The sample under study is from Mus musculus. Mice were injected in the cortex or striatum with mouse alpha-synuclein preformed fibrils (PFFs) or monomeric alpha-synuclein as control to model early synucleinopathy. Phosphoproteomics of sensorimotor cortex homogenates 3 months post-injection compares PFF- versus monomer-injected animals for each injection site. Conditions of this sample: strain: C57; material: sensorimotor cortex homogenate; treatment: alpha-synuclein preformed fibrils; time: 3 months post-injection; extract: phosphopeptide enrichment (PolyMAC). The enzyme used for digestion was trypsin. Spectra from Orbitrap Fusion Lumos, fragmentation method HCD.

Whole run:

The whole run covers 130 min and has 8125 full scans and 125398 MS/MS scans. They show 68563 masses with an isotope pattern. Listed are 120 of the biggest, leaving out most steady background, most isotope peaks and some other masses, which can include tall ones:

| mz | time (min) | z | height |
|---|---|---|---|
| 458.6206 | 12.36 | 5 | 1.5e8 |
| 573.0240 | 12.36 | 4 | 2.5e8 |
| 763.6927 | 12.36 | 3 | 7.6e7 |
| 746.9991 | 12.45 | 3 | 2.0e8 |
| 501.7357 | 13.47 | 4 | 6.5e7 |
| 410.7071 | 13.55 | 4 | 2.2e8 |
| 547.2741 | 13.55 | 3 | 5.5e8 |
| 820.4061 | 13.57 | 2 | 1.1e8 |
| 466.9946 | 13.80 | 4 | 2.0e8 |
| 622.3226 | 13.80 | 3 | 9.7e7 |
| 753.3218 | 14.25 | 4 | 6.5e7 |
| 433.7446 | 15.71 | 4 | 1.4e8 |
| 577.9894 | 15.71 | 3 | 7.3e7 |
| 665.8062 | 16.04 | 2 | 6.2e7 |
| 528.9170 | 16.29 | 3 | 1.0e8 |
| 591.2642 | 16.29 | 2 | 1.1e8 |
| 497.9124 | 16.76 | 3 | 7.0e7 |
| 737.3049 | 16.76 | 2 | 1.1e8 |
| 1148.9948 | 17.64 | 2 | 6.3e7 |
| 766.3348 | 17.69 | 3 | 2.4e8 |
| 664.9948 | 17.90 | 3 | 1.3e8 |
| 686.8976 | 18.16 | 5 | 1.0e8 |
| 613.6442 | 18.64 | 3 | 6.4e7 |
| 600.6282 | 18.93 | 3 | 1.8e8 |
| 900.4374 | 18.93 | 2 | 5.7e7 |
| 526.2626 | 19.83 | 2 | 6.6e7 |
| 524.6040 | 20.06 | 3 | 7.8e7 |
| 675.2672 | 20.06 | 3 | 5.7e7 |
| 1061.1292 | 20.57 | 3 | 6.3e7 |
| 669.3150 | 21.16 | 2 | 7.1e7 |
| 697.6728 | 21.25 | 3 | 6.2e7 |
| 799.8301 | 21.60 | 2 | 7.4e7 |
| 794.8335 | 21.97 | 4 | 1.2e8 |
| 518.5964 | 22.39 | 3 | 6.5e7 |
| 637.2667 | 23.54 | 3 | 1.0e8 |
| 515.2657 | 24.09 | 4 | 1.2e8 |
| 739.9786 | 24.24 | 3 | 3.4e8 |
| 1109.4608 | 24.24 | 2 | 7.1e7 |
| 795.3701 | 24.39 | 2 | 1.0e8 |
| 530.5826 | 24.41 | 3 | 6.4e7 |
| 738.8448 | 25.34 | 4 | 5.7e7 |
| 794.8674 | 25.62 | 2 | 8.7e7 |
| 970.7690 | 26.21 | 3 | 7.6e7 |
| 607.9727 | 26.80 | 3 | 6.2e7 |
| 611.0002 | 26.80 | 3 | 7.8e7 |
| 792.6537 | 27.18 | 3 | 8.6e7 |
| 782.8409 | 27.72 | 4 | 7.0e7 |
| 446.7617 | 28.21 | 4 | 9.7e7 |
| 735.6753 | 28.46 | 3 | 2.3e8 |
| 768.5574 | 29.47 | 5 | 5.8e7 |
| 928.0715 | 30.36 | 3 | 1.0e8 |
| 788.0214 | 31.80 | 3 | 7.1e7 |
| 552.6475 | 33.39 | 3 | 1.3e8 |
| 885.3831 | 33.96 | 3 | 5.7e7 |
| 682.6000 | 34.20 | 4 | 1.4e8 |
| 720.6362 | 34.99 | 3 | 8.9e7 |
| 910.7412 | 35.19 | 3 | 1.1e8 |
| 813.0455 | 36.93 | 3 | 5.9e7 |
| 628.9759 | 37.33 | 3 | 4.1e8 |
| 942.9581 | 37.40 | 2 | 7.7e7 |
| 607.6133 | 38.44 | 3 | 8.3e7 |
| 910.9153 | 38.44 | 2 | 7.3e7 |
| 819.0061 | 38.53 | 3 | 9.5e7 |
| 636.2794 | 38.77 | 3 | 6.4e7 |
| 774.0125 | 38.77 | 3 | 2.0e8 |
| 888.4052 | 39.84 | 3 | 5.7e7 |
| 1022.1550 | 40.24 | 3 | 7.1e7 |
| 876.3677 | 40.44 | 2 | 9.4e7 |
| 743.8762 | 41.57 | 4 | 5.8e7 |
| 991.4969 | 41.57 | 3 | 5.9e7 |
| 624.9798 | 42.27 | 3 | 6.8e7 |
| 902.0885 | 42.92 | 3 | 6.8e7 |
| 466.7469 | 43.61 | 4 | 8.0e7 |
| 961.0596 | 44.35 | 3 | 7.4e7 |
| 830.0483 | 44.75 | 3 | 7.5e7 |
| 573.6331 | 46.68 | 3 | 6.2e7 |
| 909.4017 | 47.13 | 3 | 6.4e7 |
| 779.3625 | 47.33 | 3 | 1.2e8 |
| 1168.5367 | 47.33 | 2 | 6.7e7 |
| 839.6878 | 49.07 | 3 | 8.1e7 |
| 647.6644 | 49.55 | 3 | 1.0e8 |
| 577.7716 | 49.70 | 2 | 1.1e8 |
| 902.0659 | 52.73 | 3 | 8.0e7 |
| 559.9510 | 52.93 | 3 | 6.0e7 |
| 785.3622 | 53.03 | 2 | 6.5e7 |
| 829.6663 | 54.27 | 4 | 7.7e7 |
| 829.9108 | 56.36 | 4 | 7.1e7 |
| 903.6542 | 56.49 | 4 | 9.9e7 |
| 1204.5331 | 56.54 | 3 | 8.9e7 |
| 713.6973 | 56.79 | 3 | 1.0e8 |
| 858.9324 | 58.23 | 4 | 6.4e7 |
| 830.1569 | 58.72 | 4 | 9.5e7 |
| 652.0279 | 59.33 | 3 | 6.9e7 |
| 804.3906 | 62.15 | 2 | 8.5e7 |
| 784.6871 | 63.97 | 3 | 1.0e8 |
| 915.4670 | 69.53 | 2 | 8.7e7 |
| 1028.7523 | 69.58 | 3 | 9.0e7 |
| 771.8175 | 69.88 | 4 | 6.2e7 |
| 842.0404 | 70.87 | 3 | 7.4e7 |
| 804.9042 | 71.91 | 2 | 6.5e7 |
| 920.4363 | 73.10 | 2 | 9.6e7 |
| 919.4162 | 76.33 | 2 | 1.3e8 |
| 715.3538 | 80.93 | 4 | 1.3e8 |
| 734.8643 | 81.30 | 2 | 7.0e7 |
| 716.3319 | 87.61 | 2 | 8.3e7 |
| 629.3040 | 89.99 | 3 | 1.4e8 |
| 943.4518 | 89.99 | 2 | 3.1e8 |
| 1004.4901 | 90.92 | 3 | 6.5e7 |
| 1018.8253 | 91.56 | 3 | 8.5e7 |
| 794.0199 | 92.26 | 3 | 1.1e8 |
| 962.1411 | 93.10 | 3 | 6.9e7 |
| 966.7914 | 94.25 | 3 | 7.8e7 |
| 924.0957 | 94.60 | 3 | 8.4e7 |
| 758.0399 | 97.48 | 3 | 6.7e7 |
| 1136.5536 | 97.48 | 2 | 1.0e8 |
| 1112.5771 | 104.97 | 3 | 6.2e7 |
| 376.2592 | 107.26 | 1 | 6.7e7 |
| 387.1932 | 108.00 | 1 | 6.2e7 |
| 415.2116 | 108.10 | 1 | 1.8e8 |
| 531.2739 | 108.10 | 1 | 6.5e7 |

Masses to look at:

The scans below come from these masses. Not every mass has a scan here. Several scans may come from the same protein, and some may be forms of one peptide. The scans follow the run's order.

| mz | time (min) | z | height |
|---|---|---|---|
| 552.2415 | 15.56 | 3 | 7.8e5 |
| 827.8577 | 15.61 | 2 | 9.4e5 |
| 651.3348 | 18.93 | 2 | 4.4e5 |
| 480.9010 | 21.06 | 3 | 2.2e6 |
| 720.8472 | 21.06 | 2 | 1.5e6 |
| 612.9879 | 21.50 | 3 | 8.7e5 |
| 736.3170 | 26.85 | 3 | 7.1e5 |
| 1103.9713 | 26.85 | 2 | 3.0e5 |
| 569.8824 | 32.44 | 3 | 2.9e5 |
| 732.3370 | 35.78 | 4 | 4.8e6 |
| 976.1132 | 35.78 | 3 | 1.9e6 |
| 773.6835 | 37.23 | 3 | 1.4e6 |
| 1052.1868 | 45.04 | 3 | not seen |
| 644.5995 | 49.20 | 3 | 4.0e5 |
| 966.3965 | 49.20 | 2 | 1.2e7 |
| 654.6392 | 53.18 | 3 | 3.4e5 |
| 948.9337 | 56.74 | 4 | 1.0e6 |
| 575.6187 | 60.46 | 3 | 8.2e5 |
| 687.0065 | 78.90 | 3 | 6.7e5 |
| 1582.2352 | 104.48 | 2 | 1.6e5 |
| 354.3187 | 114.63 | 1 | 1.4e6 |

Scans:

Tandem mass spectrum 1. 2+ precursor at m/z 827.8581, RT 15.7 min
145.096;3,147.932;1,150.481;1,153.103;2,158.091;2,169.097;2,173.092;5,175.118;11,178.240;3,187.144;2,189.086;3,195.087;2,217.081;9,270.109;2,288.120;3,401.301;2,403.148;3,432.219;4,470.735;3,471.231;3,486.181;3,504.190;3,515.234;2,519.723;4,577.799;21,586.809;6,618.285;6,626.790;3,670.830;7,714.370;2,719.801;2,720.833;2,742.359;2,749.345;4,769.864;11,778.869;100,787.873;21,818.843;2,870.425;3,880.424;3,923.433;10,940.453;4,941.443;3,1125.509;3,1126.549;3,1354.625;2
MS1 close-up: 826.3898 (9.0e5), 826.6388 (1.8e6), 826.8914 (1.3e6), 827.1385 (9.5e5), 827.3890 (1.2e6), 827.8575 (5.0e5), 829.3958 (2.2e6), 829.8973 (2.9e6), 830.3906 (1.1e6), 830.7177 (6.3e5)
Possible sequences: {"SEADTLPRS[+79.9663]GEQER": "99%"}
Protein: Hepatic and glial cell adhesion molecule (Hepacam, Q640R3)
Interpreted peaks: p-H3PO4^2+ = 778.869, y10-H3PO4^2+ = 577.799, y1 = 175.118, b2 = 217.081, y12-H3PO4^2+ = 670.830, y5 = 618.285, y8-H3PO4 = 940.453, y8^2+ = 519.723, y3 = 432.219, b5-H2O = 486.181, b4 = 403.148, a2 = 189.086, b3 = 288.120, b11-H3PO4 = 1125.509, y10^2+ = 626.790, b8 = 870.425, b5 = 504.190, y8-H3PO4^2+ = 470.735, b3-H2O = 270.109, p-H2O^2+ = 818.843, y1-NH3 = 158.091

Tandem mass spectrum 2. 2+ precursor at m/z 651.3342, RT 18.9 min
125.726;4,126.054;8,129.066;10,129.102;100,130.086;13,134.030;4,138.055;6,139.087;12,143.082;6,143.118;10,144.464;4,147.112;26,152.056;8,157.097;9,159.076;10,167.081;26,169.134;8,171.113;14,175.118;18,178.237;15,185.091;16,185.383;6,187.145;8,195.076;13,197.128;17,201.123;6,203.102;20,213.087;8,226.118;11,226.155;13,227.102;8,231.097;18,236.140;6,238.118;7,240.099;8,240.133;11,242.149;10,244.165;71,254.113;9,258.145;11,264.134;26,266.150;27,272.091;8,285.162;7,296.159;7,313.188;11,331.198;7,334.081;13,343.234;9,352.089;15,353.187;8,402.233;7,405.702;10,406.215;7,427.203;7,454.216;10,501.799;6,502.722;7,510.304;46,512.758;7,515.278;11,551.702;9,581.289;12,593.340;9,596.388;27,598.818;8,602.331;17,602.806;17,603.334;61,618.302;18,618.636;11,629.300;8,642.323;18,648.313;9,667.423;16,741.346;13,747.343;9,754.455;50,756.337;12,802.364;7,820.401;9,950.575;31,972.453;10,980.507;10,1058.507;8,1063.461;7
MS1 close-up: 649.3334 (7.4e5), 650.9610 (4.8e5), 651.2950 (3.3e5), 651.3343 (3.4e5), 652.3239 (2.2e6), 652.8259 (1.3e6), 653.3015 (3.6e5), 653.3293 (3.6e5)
Possible sequences: {"PSS[+79.9663]PVSAPVRPK": "99%"}
Protein: 5'-AMP-activated protein kinase subunit gamma-2 (Prkag2, Q91WG5)
Interpreted peaks: y1-H2O = 129.102, y2 = 244.165, y7 = 754.455, y10-H3PO4^2+ = 510.304, y9 = 950.575, y5 = 596.388, y1 = 147.112, b2-H2O = 167.081, p-H2O^2+ = 642.323, y11^2+ = 602.806, y6 = 667.423, b2 = 185.091, b3 = 352.089, b3-H2O = 334.081, y1-NH3 = 130.086, y2-H2O = 226.155, internal VSA-H2O = 240.133, internal VSA = 258.145, b3-H3PO4 = 254.113, a2 = 157.097, b10 = 1058.507

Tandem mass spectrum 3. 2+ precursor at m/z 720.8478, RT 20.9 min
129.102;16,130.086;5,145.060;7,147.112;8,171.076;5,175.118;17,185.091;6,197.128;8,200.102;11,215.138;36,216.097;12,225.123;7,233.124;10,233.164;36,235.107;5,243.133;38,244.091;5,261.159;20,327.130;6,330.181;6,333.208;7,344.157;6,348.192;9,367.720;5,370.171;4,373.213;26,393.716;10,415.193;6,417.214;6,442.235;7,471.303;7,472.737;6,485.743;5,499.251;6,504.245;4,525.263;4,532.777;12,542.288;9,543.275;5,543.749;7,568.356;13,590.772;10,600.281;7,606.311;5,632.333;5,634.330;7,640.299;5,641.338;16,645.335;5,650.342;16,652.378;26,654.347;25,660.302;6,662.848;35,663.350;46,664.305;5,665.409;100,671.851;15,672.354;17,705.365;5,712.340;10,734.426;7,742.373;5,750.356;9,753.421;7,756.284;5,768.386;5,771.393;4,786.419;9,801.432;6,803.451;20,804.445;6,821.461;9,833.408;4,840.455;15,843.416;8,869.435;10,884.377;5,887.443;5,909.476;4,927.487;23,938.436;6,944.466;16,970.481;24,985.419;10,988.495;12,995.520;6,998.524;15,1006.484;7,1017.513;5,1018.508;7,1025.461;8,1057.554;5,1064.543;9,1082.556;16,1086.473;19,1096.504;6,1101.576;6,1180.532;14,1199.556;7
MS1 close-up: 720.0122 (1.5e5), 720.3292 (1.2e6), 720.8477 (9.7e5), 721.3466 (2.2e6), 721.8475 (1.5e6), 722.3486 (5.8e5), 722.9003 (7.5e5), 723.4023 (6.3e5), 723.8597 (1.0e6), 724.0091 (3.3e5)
Possible sequences: {"LFSSSSS[+79.9663]PPPAKR": "98%"}
Protein: C-Jun-amino-terminal kinase-interacting protein 3 (Mapk8ip3, Q9ESN9)
Interpreted peaks: y6 = 665.409, a2 = 233.164, b2 = 261.159, y1 = 175.118, y11-H3PO4 = 1082.556, y11 = 1180.532, y5 = 568.356, y11^2+ = 590.772, p-NH3^2+ = 712.340, y8-H3PO4 = 821.461, b3 = 348.192, y4 = 471.303, y6^2+ = 333.208, y7-H3PO4 = 734.426, y10-H3PO4 = 995.520, b4-H2O = 417.214, b3-H2O = 330.181, y7-H3PO4^2+ = 367.720, y12^2+ = 664.305, b5-H2O = 504.245

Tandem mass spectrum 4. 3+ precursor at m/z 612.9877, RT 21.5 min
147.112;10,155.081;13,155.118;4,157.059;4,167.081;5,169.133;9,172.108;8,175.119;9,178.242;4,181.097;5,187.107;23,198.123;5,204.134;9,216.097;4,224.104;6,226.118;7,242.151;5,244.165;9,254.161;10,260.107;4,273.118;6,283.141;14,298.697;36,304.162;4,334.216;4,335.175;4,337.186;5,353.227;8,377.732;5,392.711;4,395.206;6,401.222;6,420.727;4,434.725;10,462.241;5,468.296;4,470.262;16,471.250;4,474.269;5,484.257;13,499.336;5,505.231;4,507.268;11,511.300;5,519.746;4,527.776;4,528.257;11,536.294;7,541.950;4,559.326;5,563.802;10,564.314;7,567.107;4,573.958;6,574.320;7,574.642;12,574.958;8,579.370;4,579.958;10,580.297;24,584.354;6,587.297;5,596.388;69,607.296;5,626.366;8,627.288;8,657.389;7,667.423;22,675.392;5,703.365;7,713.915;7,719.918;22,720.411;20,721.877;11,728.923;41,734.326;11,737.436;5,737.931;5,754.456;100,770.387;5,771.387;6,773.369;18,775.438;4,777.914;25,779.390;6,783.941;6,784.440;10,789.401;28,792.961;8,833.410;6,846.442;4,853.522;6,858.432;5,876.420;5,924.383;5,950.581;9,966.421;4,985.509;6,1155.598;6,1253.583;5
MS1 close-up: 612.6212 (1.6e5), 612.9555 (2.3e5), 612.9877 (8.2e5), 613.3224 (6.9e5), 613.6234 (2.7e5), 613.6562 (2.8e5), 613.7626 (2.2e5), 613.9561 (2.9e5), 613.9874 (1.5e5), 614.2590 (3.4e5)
Against scan 2, this peptide measures about 535.29 Da heavier. Shared peaks include scan 2's y1, y2, y5, y6, y7 and y9.
Possible sequences: {"GPQPRPSS[+79.9663]PVSAPVRPK": "70%", "GPQPRPS[+79.9663]SPVSAPVRPK": "30%"}
Too few site-determining ions to place the modification firmly.
Protein: 5'-AMP-activated protein kinase subunit gamma-2 (Prkag2, Q91WG5)
Interpreted peaks (top candidate): y7 = 754.456, y5 = 596.388, y14-H3PO4^2+ = 728.923, y5^2+ = 298.697, b8-H3PO4 = 789.401, y14^2+ = 777.914, internal VS = 187.107, y6 = 667.423, b3 = 283.141, b2 = 155.081, y1 = 147.112, internal PR = 254.161, y9 = 950.581, y2 = 244.165, y15-H3PO4^2+ = 792.961, internal PVR = 353.227, internal PQ = 226.118, b5 = 536.294, y8 = 853.522, b8-H3PO4^2+ = 395.206, b10-H3PO4 = 985.509, y7-NH3 = 737.436, y4 = 499.336, y7^2+ = 377.732, internal PQ-CO = 198.123, b9-H2O = 966.421, y6^2+ = 334.216

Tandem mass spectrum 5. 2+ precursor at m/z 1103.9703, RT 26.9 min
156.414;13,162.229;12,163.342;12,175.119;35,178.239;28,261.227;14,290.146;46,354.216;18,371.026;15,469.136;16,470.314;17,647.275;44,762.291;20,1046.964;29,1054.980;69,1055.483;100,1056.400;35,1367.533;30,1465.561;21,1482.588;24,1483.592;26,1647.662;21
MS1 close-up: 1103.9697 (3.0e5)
Possible sequences: {"KLEKQN[+0.9840]S[+79.9663]LEYMDQNDDR": "85%"}
Protein: Hepatic and glial cell adhesion molecule (Hepacam, Q640R3)
Interpreted peaks: p-H3PO4^2+ isotope = 1055.483, p-H3PO4^2+ = 1054.980, y2 = 290.146, y5 = 647.275, y1 = 175.119, y8 = 1056.400, y11-H3PO4 = 1367.533, y12-H3PO4 isotope = 1483.592, y12-H3PO4 = 1482.588, y6 = 762.291

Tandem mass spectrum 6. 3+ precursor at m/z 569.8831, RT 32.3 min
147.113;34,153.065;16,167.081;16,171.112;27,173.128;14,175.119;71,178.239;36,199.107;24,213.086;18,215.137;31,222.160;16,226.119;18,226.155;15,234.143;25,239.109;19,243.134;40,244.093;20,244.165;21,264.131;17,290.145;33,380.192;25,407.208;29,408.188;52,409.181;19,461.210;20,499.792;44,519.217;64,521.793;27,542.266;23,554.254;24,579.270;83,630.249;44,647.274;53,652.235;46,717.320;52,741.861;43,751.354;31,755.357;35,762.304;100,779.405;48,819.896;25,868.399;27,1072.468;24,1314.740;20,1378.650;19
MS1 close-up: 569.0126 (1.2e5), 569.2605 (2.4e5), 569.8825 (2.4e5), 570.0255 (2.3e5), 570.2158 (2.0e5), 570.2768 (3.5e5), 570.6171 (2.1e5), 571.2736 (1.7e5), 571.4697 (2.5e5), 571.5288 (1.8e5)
Compared with scan 5, the neutral mass is about 499.30 Da lighter. Shared peaks include that scan's y1, y2, y5 and y6.
Possible sequences: {"QNS[+79.9663]LEYMDQNDDR": "95%"}
Protein: Hepatic and glial cell adhesion molecule (Hepacam, Q640R3)
Interpreted peaks: y6 = 762.304, y1 = 175.119, y4 = 519.217, y5 = 647.274, b6-H3PO4 = 717.320, b5 = 652.235, y5-NH3 = 630.249, y2 = 290.145, b5-H3PO4 = 554.254

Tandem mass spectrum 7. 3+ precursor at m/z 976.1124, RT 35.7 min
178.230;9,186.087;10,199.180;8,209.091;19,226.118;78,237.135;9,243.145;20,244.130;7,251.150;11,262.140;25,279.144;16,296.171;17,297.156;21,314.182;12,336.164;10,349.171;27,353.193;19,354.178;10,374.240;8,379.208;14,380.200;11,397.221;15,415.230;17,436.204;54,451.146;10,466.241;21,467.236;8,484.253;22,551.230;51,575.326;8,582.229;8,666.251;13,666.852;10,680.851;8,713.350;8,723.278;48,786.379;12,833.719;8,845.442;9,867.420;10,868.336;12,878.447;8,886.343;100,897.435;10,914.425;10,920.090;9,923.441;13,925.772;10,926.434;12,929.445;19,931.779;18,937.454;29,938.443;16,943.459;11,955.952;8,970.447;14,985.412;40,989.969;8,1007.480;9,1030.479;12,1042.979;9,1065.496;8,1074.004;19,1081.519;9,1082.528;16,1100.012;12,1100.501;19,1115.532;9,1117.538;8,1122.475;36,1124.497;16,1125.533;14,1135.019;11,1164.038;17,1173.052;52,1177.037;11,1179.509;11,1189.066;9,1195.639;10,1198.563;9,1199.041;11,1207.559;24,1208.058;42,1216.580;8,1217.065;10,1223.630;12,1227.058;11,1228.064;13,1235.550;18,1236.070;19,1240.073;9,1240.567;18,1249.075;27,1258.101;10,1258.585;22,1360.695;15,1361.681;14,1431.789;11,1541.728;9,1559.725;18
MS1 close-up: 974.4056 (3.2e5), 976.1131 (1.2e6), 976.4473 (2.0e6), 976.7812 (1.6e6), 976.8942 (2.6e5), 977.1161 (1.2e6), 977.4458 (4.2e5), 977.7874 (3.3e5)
Possible sequences: {"ANKTS[+79.9663]PTSGEGTRPGGIIHVYGDDSSDK": "95%"}
Protein: C-Jun-amino-terminal kinase-interacting protein 3 (Mapk8ip3, Q9ESN9)
Interpreted peaks: y8 = 886.343, y4 = 436.204, y23^2+ = 1173.052, y5 = 551.230, y7 = 723.278, y24-H3PO4^2+ isotope = 1208.058, y9 = 985.412, y10 = 1122.475, y18^2+ = 937.454, y3 = 349.171, y2 = 262.140, y24-H3PO4^2+ = 1207.559, b5-H3PO4 = 484.253, b3-NH3 = 297.156, internal NK = 243.145, y21^2+ = 1074.004, y15 = 1559.725, y11 = 1235.550, b4 = 415.230, y23-H2O^2+ = 1164.038, b3-H2O = 296.171, b4-H2O = 397.221, y6 = 666.251, y20^2+ = 1030.479, y8-H2O = 868.336, b3 = 314.182, internal IH = 251.150, p-H3PO4^3+ = 943.459, internal YGDD = 451.146, b2 = 186.087, internal HV = 237.135, y22-H2O^2+ = 1115.532, y15-H2O = 1541.728, y21-NH3^2+ = 1065.496, b5 = 582.229, internal PGGIIH = 575.326, y2-H2O = 244.130

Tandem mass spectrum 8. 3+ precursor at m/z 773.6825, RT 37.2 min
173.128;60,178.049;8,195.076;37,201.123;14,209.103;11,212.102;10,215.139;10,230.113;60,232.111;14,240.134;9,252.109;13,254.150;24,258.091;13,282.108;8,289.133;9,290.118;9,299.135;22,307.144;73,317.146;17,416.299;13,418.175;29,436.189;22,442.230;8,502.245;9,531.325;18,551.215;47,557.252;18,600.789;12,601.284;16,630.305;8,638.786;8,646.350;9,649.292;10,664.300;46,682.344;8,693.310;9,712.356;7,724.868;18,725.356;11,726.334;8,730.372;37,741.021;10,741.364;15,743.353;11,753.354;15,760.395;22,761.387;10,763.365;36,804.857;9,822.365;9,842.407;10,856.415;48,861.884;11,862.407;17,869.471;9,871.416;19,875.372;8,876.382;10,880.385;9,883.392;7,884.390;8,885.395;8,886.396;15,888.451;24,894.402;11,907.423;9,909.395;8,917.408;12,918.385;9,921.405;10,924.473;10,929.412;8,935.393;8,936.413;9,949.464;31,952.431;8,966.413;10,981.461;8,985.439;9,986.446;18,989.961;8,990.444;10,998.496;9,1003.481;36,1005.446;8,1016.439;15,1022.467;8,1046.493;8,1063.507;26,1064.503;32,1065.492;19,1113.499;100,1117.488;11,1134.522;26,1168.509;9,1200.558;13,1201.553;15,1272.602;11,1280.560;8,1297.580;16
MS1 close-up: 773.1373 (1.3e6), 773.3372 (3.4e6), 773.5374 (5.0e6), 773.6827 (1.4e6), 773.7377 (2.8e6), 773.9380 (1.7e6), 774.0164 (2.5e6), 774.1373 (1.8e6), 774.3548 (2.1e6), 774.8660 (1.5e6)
Possible sequences: {"LEKQNS[+79.9663]LEYMDQNDDRLK": "99%"}
Protein: Hepatic and glial cell adhesion molecule (Hepacam, Q640R3)
Interpreted peaks: y8 = 1003.481, y9 = 1134.522, y7 = 888.451, y6 = 760.395, y4 = 531.325, y8-NH3 = 986.446, y10 = 1297.580, y3 = 416.299, y14-H3PO4^2+ = 861.884, y9-NH3 = 1117.488, b8-H3PO4 = 924.473, a2 = 215.139, y10^2+ = 649.292, p-H3PO4^3+ = 741.021, b7-NH3 = 876.382, y8^2+ = 502.245, y5 = 646.350, y10-NH3 = 1280.560, y16-H3PO4^2+ = 989.961

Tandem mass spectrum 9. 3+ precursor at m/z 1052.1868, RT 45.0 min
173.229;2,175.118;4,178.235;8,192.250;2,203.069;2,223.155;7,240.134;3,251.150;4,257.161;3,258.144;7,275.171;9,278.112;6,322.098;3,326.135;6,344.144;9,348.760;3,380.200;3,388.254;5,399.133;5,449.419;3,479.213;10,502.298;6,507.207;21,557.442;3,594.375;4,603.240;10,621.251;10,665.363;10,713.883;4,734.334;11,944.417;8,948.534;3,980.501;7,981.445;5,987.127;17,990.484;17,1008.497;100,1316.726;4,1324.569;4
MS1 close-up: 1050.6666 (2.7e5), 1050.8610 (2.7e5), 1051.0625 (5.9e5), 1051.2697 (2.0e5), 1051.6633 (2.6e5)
Possible sequences: {"HLEELEEKSAT[+79.9663]PPPAEPASLPQEPPKPR": "65%", "HLEELEEKS[+79.9663]ATPPPAEPASLPQEPPKPR": "20%", "HLEELEEKSATPPPAEPAS[+79.9663]LPQEPPKPR": "5%"}
Too few site-determining ions to place the modification firmly.
Protein: Ras GTPase-activating protein-binding protein 2 (G3bp2, Q3U931)
Interpreted peaks (top candidate): b8 = 1008.497, b8-H2O = 990.484, a8 = 980.501, a2 = 223.155, internal EK = 258.144, b2 = 251.150, y12 = 1316.726, y5 = 594.375, y1 = 175.118, internal EK-H2O = 240.134, b3 = 380.200, y8 = 948.534

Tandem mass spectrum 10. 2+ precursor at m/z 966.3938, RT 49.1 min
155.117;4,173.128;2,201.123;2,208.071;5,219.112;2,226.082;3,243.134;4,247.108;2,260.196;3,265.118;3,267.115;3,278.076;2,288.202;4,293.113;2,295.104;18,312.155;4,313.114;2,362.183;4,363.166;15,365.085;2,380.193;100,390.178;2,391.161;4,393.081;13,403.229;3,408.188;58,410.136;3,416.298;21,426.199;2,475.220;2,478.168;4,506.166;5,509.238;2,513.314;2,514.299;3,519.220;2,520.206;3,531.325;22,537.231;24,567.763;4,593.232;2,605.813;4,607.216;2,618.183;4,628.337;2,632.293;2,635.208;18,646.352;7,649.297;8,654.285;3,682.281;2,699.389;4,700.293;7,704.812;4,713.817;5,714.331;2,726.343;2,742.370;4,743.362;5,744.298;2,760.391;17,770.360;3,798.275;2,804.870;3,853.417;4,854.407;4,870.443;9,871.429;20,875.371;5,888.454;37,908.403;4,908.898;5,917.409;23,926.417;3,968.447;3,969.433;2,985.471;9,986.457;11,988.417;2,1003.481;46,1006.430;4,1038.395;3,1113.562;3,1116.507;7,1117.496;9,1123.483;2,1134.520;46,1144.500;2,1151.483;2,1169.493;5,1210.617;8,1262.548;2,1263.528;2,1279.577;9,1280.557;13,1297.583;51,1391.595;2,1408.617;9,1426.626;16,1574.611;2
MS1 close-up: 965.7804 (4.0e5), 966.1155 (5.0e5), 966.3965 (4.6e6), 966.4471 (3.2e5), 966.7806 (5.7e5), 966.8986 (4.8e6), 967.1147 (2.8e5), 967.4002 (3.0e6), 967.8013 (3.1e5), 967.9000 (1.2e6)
Relative to scan 8, the neutral mass is about 387.25 Da lighter. Recurring here: that scan's y4, y5, y6, y7, y8, y9, y10 and y10^2+.
Possible sequences: {"[-17.0265]-QNS[+79.9663]LEYMDQNDDRLK": "99%"}
Protein: Hepatic and glial cell adhesion molecule (Hepacam, Q640R3)
Interpreted peaks: b4-H3PO4 = 408.188, y10 = 1297.583, y9 = 1134.520, y8 = 1003.481, y7 = 888.454, b5-H3PO4 = 537.231, p-H3PO4^2+ = 917.409, y4 = 531.325, y3 = 416.298, y7-NH3 = 871.429, b3-H3PO4 = 295.104, b5 = 635.208, y6 = 760.391, y11 = 1426.626, b3 = 393.081, y10-NH3 = 1280.557, y8-NH3 = 986.457, y9-NH3 = 1117.496, y7-H2O = 870.443, y10-H2O = 1279.577, y8-H2O = 985.471, y11-H2O = 1408.617, y10^2+ = 649.297, y9-H2O = 1116.507, y5 = 646.352, b6-H3PO4 = 700.293, y11^2+ = 713.817, b4 = 506.166, y6-NH3 = 743.362, b2-H2O = 208.071, internal LE = 243.134, y11-H2O^2+ = 704.812, a4 = 478.168, y9^2+ = 567.763, b5-NH3 = 618.183, b2 = 226.082, y4-NH3 = 514.299, internal EY-CO = 265.118, y13-H3PO4^2+ = 804.870, y2 = 260.196, internal S[+79.9663]LE = 410.136, y12^2+ = 770.360, y4-H2O = 513.314, internal EY = 293.113, a5 = 607.216, y5-H2O = 628.337, b13-H3PO4 = 1574.611, a3 = 365.085, b6 = 798.275

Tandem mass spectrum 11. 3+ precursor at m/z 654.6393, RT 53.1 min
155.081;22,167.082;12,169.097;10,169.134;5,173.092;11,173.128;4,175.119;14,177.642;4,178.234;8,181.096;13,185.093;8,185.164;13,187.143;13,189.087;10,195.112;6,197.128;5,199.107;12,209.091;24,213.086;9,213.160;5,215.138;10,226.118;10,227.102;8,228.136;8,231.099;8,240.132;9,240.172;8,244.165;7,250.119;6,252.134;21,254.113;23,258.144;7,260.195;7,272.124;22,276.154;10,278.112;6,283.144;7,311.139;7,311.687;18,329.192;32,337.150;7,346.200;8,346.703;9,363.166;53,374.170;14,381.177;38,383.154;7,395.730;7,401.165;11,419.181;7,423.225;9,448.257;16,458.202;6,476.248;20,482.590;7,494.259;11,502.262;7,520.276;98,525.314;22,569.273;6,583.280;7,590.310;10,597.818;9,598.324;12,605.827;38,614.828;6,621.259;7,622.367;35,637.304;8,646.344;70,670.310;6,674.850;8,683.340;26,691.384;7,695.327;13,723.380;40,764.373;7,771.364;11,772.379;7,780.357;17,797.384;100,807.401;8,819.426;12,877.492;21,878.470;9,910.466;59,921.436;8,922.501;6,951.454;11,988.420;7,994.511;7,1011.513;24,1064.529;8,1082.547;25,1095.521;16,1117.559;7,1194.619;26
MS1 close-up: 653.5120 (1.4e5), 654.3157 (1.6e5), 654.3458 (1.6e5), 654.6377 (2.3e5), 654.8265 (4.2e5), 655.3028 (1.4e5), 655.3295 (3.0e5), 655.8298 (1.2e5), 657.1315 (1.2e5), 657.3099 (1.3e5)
Possible sequences: {"STTEPGPPGYSVS[+79.9663]PPVPGR": "98%"}
Protein: Hepatic and glial cell adhesion molecule (Hepacam, Q640R3)
Interpreted peaks: y13-H3PO4^2+ = 646.344, y15-H3PO4^2+ = 723.380, internal EPGP = 381.177, y6 = 622.367, y3 = 329.192, y12-H3PO4 = 1194.619, y5 = 525.314, b3-H2O = 272.124, internal PGP = 252.134, y9-H3PO4 = 877.492, y6^2+ = 311.687, internal PPVPG = 448.257, y1 = 175.119, y13^2+ = 695.327, y12-H3PO4^2+ isotope = 598.324, b4-H2O = 401.165, y7-H2O = 771.364, b2 = 189.087, y12-H3PO4^2+ = 597.818, y7-H3PO4^2+ = 346.200, y14-H3PO4^2+ = 674.850, y15^2+ = 772.379, y8-H3PO4^2+ = 395.730, b4 = 419.181, y7-H3PO4 = 691.384, internal PGPPGY = 569.273, b7 = 670.310
Apparently also in the isolation window: EPATINYPFEK (2+, m/z 654.83): b2 = 227.102, y2 = 276.154, y3 = 423.225, y4 = 520.276, y5 = 683.340, y6 = 797.384, y7 = 910.466, y8 = 1011.513, y9 = 1082.547

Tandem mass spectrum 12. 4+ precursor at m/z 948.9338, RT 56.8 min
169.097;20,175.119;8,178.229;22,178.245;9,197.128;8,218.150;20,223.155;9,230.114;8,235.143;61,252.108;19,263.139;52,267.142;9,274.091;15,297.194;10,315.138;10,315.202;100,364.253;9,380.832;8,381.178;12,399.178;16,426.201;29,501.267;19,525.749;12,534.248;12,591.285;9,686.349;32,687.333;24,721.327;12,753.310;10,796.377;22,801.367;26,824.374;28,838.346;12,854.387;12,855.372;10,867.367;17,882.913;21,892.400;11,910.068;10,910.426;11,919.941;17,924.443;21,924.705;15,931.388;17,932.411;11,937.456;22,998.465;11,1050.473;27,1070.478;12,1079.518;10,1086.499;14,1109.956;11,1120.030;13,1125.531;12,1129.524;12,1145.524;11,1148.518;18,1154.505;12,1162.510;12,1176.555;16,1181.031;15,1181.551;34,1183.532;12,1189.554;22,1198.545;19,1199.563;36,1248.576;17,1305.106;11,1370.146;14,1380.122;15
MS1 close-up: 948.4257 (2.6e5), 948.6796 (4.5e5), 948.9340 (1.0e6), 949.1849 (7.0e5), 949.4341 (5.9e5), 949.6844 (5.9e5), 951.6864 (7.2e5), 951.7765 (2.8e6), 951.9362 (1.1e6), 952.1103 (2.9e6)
Possible sequences: {"VYYFNHITNASQWERPSGGSTVGGS[+79.9663]SKN[+0.9840]GQGEPAK via the M+1 peak": "85%"}
Protein: Peptidyl-prolyl cis-trans isomerase NIMA-interacting 1 (Pin1, Q9QUR7)
Interpreted peaks: y3 = 315.202, a2 = 235.143, b2 = 263.139, y13-H3PO4 = 1199.563, y7 = 686.349, b3 = 426.201, b6 = 824.374, y8 = 801.367, b21-H2O^2+ = 1189.554, b7 = 937.456, a6 = 796.377, y2 = 218.150, y5 = 501.267, b21^2+ = 1198.545, internal FNH = 399.178, b24^2+ = 1305.106, y3-H2O = 297.194

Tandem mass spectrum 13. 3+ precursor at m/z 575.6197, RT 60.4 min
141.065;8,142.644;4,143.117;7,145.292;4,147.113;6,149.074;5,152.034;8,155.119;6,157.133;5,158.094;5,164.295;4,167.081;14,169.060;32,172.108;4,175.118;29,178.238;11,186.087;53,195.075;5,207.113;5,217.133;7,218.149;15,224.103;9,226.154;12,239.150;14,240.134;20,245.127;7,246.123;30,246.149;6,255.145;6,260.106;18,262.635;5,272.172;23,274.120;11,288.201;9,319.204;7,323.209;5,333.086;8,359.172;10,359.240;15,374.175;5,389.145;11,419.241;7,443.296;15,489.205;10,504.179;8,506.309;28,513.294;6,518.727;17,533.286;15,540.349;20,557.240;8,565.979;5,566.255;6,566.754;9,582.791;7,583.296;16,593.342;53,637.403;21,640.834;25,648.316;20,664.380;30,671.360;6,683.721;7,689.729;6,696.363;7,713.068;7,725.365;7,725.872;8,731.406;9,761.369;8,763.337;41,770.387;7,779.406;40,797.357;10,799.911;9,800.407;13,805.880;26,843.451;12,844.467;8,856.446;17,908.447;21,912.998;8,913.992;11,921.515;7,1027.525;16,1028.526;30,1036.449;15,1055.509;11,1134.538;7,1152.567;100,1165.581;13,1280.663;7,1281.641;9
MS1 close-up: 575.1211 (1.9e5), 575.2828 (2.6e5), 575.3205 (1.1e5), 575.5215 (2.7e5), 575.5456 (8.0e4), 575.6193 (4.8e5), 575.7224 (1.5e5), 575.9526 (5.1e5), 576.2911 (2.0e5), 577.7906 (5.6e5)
Possible sequences: {"GQMQKPFEDASFALR": "99%"}
Protein: Peptidyl-prolyl cis-trans isomerase NIMA-interacting 1 (Pin1, Q9QUR7)
Interpreted peaks: y10 = 1152.567, b2 = 186.087, y5 = 593.342, y7 = 779.406, b2-NH3 = 169.060, y6 = 664.380, y1 = 175.118, y4 = 506.309, y11^2+ = 640.834, y8 = 908.447, y3 = 359.240, y9 = 1055.509, y2 = 288.201, b10^2+ = 566.754, y13-H2O^2+ = 761.369, y13^2+ = 770.387, y11 = 1280.663, a2 = 158.094

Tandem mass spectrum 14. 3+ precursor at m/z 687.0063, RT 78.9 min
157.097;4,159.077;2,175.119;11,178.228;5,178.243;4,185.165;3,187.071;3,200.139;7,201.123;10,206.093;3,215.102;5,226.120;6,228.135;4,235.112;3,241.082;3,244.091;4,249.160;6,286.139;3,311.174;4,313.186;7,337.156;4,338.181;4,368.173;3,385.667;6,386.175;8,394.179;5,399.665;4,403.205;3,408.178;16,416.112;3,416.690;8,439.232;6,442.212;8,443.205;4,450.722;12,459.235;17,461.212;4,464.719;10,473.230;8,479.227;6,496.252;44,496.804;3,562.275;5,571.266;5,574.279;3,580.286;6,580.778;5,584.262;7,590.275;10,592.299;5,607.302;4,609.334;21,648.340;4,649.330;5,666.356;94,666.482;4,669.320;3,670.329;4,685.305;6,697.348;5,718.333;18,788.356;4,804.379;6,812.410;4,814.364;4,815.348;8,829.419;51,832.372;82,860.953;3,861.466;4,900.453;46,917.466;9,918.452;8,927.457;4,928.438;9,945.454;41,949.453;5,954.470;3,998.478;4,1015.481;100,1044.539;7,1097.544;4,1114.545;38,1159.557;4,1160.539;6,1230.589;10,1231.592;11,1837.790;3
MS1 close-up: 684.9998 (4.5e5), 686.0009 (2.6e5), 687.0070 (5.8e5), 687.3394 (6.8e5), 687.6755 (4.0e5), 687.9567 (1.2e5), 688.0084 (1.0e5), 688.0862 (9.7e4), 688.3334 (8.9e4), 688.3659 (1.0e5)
Possible sequences: {"FTHGFQNIVDAYGIGTYR": "99%"}
Protein: V-type proton ATPase 116 kDa subunit a 1 (Atp6v0a1, Q9Z1G4)
Interpreted peaks: y9 = 1015.481, y6 = 666.356, b7 = 832.372, y7 = 829.419, y8 = 900.453, y4 = 496.252, b8 = 945.454, y10 = 1114.545, y5 = 609.334, b6 = 718.333, b7-NH3^2+ = 408.178, y1 = 175.119, b11 isotope = 1231.592, b11 = 1230.589, b8-NH3^2+ = 464.719, b5 = 590.275, a8 = 917.466, b8-NH3 = 928.438, y8-NH3^2+ = 442.212, b8^2+ = 473.230, b7-NH3 = 815.348, b7^2+ = 416.690, b3 = 386.175, internal NI-CO = 200.139, b9 = 1044.539, y3 = 439.232, a7 = 804.379, b10^2+ = 580.286, y4-NH3 = 479.227, internal VD = 215.102, b10-H2O^2+ = 571.266, a5 = 562.275, y5-NH3 = 592.299, y6-NH3 = 649.330, internal NI = 228.135, y10-NH3 = 1097.544, b7-H2O = 814.364, b4 = 443.205, b10 = 1159.557, y2 = 338.181, y6-H2O = 648.340, b8-H2O = 927.457, b3-H2O = 368.173, internal DA = 187.071, internal VDA = 286.139, internal GT = 159.077

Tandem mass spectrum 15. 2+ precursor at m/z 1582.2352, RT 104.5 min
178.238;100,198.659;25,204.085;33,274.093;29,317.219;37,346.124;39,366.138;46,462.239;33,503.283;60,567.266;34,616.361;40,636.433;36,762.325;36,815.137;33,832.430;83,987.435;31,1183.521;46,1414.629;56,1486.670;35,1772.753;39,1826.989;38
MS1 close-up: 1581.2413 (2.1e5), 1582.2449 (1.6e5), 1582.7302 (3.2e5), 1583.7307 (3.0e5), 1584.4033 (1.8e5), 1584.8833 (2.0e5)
Possible sequences: {"SEEMTLAQLFLQSEAAYC[+57.0215]C[+57.0215]VSELGELGK": "90%"}
Protein: V-type proton ATPase 116 kDa subunit a 1 (Atp6v0a1, Q9Z1G4)
Interpreted peaks: y8 = 832.430, y5 = 503.283, y12 = 1414.629, y6 = 616.361, y16 = 1772.753, b3 = 346.124, y3 = 317.219, b7 = 762.325

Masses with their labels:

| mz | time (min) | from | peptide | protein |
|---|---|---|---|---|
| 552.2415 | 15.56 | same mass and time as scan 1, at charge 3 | SEADTLPRS[+79.9663]GEQER | Hepacam |
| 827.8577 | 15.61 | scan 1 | SEADTLPRS[+79.9663]GEQER | Hepacam |
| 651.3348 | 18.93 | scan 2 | PSS[+79.9663]PVSAPVRPK | Prkag2 |
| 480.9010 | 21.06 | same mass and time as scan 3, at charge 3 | LFSSSSS[+79.9663]PPPAKR | Mapk8ip3 |
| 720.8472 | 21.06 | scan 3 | LFSSSSS[+79.9663]PPPAKR | Mapk8ip3 |
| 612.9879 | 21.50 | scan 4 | GPQPRPSS[+79.9663]PVSAPVRPK (site uncertain) | Prkag2 |
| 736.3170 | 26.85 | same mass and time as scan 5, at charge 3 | KLEKQN[+0.9840]S[+79.9663]LEYMDQNDDR | Hepacam |
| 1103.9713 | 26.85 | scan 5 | KLEKQN[+0.9840]S[+79.9663]LEYMDQNDDR | Hepacam |
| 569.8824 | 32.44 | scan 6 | QNS[+79.9663]LEYMDQNDDR | Hepacam |
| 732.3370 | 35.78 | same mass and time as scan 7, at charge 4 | ANKTS[+79.9663]PTSGEGTRPGGIIHVYGDDSSDK | Mapk8ip3 |
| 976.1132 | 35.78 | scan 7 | ANKTS[+79.9663]PTSGEGTRPGGIIHVYGDDSSDK | Mapk8ip3 |
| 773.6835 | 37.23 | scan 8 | LEKQNS[+79.9663]LEYMDQNDDRLK | Hepacam |
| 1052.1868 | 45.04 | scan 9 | HLEELEEKSAT[+79.9663]PPPAEPASLPQEPPKPR (site uncertain) | G3bp2 |
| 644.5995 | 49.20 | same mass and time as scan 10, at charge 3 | [-17.0265]-QNS[+79.9663]LEYMDQNDDRLK | Hepacam |
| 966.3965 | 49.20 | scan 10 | [-17.0265]-QNS[+79.9663]LEYMDQNDDRLK | Hepacam |
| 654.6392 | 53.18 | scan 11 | STTEPGPPGYSVS[+79.9663]PPVPGR | Hepacam |
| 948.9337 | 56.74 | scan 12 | VYYFNHITNASQWERPSGGSTVGGS[+79.9663]SKN[+0.9840]GQGEPAK via the M+1 peak | Pin1 |
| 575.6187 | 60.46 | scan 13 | GQMQKPFEDASFALR | Pin1 |
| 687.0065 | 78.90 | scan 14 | FTHGFQNIVDAYGIGTYR | Atp6v0a1 |
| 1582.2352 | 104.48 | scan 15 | SEEMTLAQLFLQSEAAYC[+57.0215]C[+57.0215]VSELGELGK | Atp6v0a1 |
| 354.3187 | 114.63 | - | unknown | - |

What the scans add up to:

- Scans 1, 5, 6, 8, 10 and 11: 6 peptides of Hepatic and glial cell adhesion molecule (Hepacam, Q640R3). These scans cover residues 274-306 and 333-351 of its 418 residues.
- Scans 2 and 4: 2 peptides of 5'-AMP-activated protein kinase subunit gamma-2 (Prkag2, Q91WG5). These scans cover residues 80-96 of its 566 residues.
- Scans 3 and 7: 2 peptides of C-Jun-amino-terminal kinase-interacting protein 3 (Mapk8ip3, Q9ESN9). These scans cover residues 580-592 and 1188-1215 of its 1337 residues.
- Scans 12 and 13: 2 peptides of Peptidyl-prolyl cis-trans isomerase NIMA-interacting 1 (Pin1, Q9QUR7). These scans cover residues 22-56 and 130-144 of its 165 residues.
- Scans 14 and 15: 2 peptides of V-type proton ATPase 116 kDa subunit a 1 (Atp6v0a1, Q9Z1G4). These scans cover residues 7-34 and 377-394 of its 839 residues.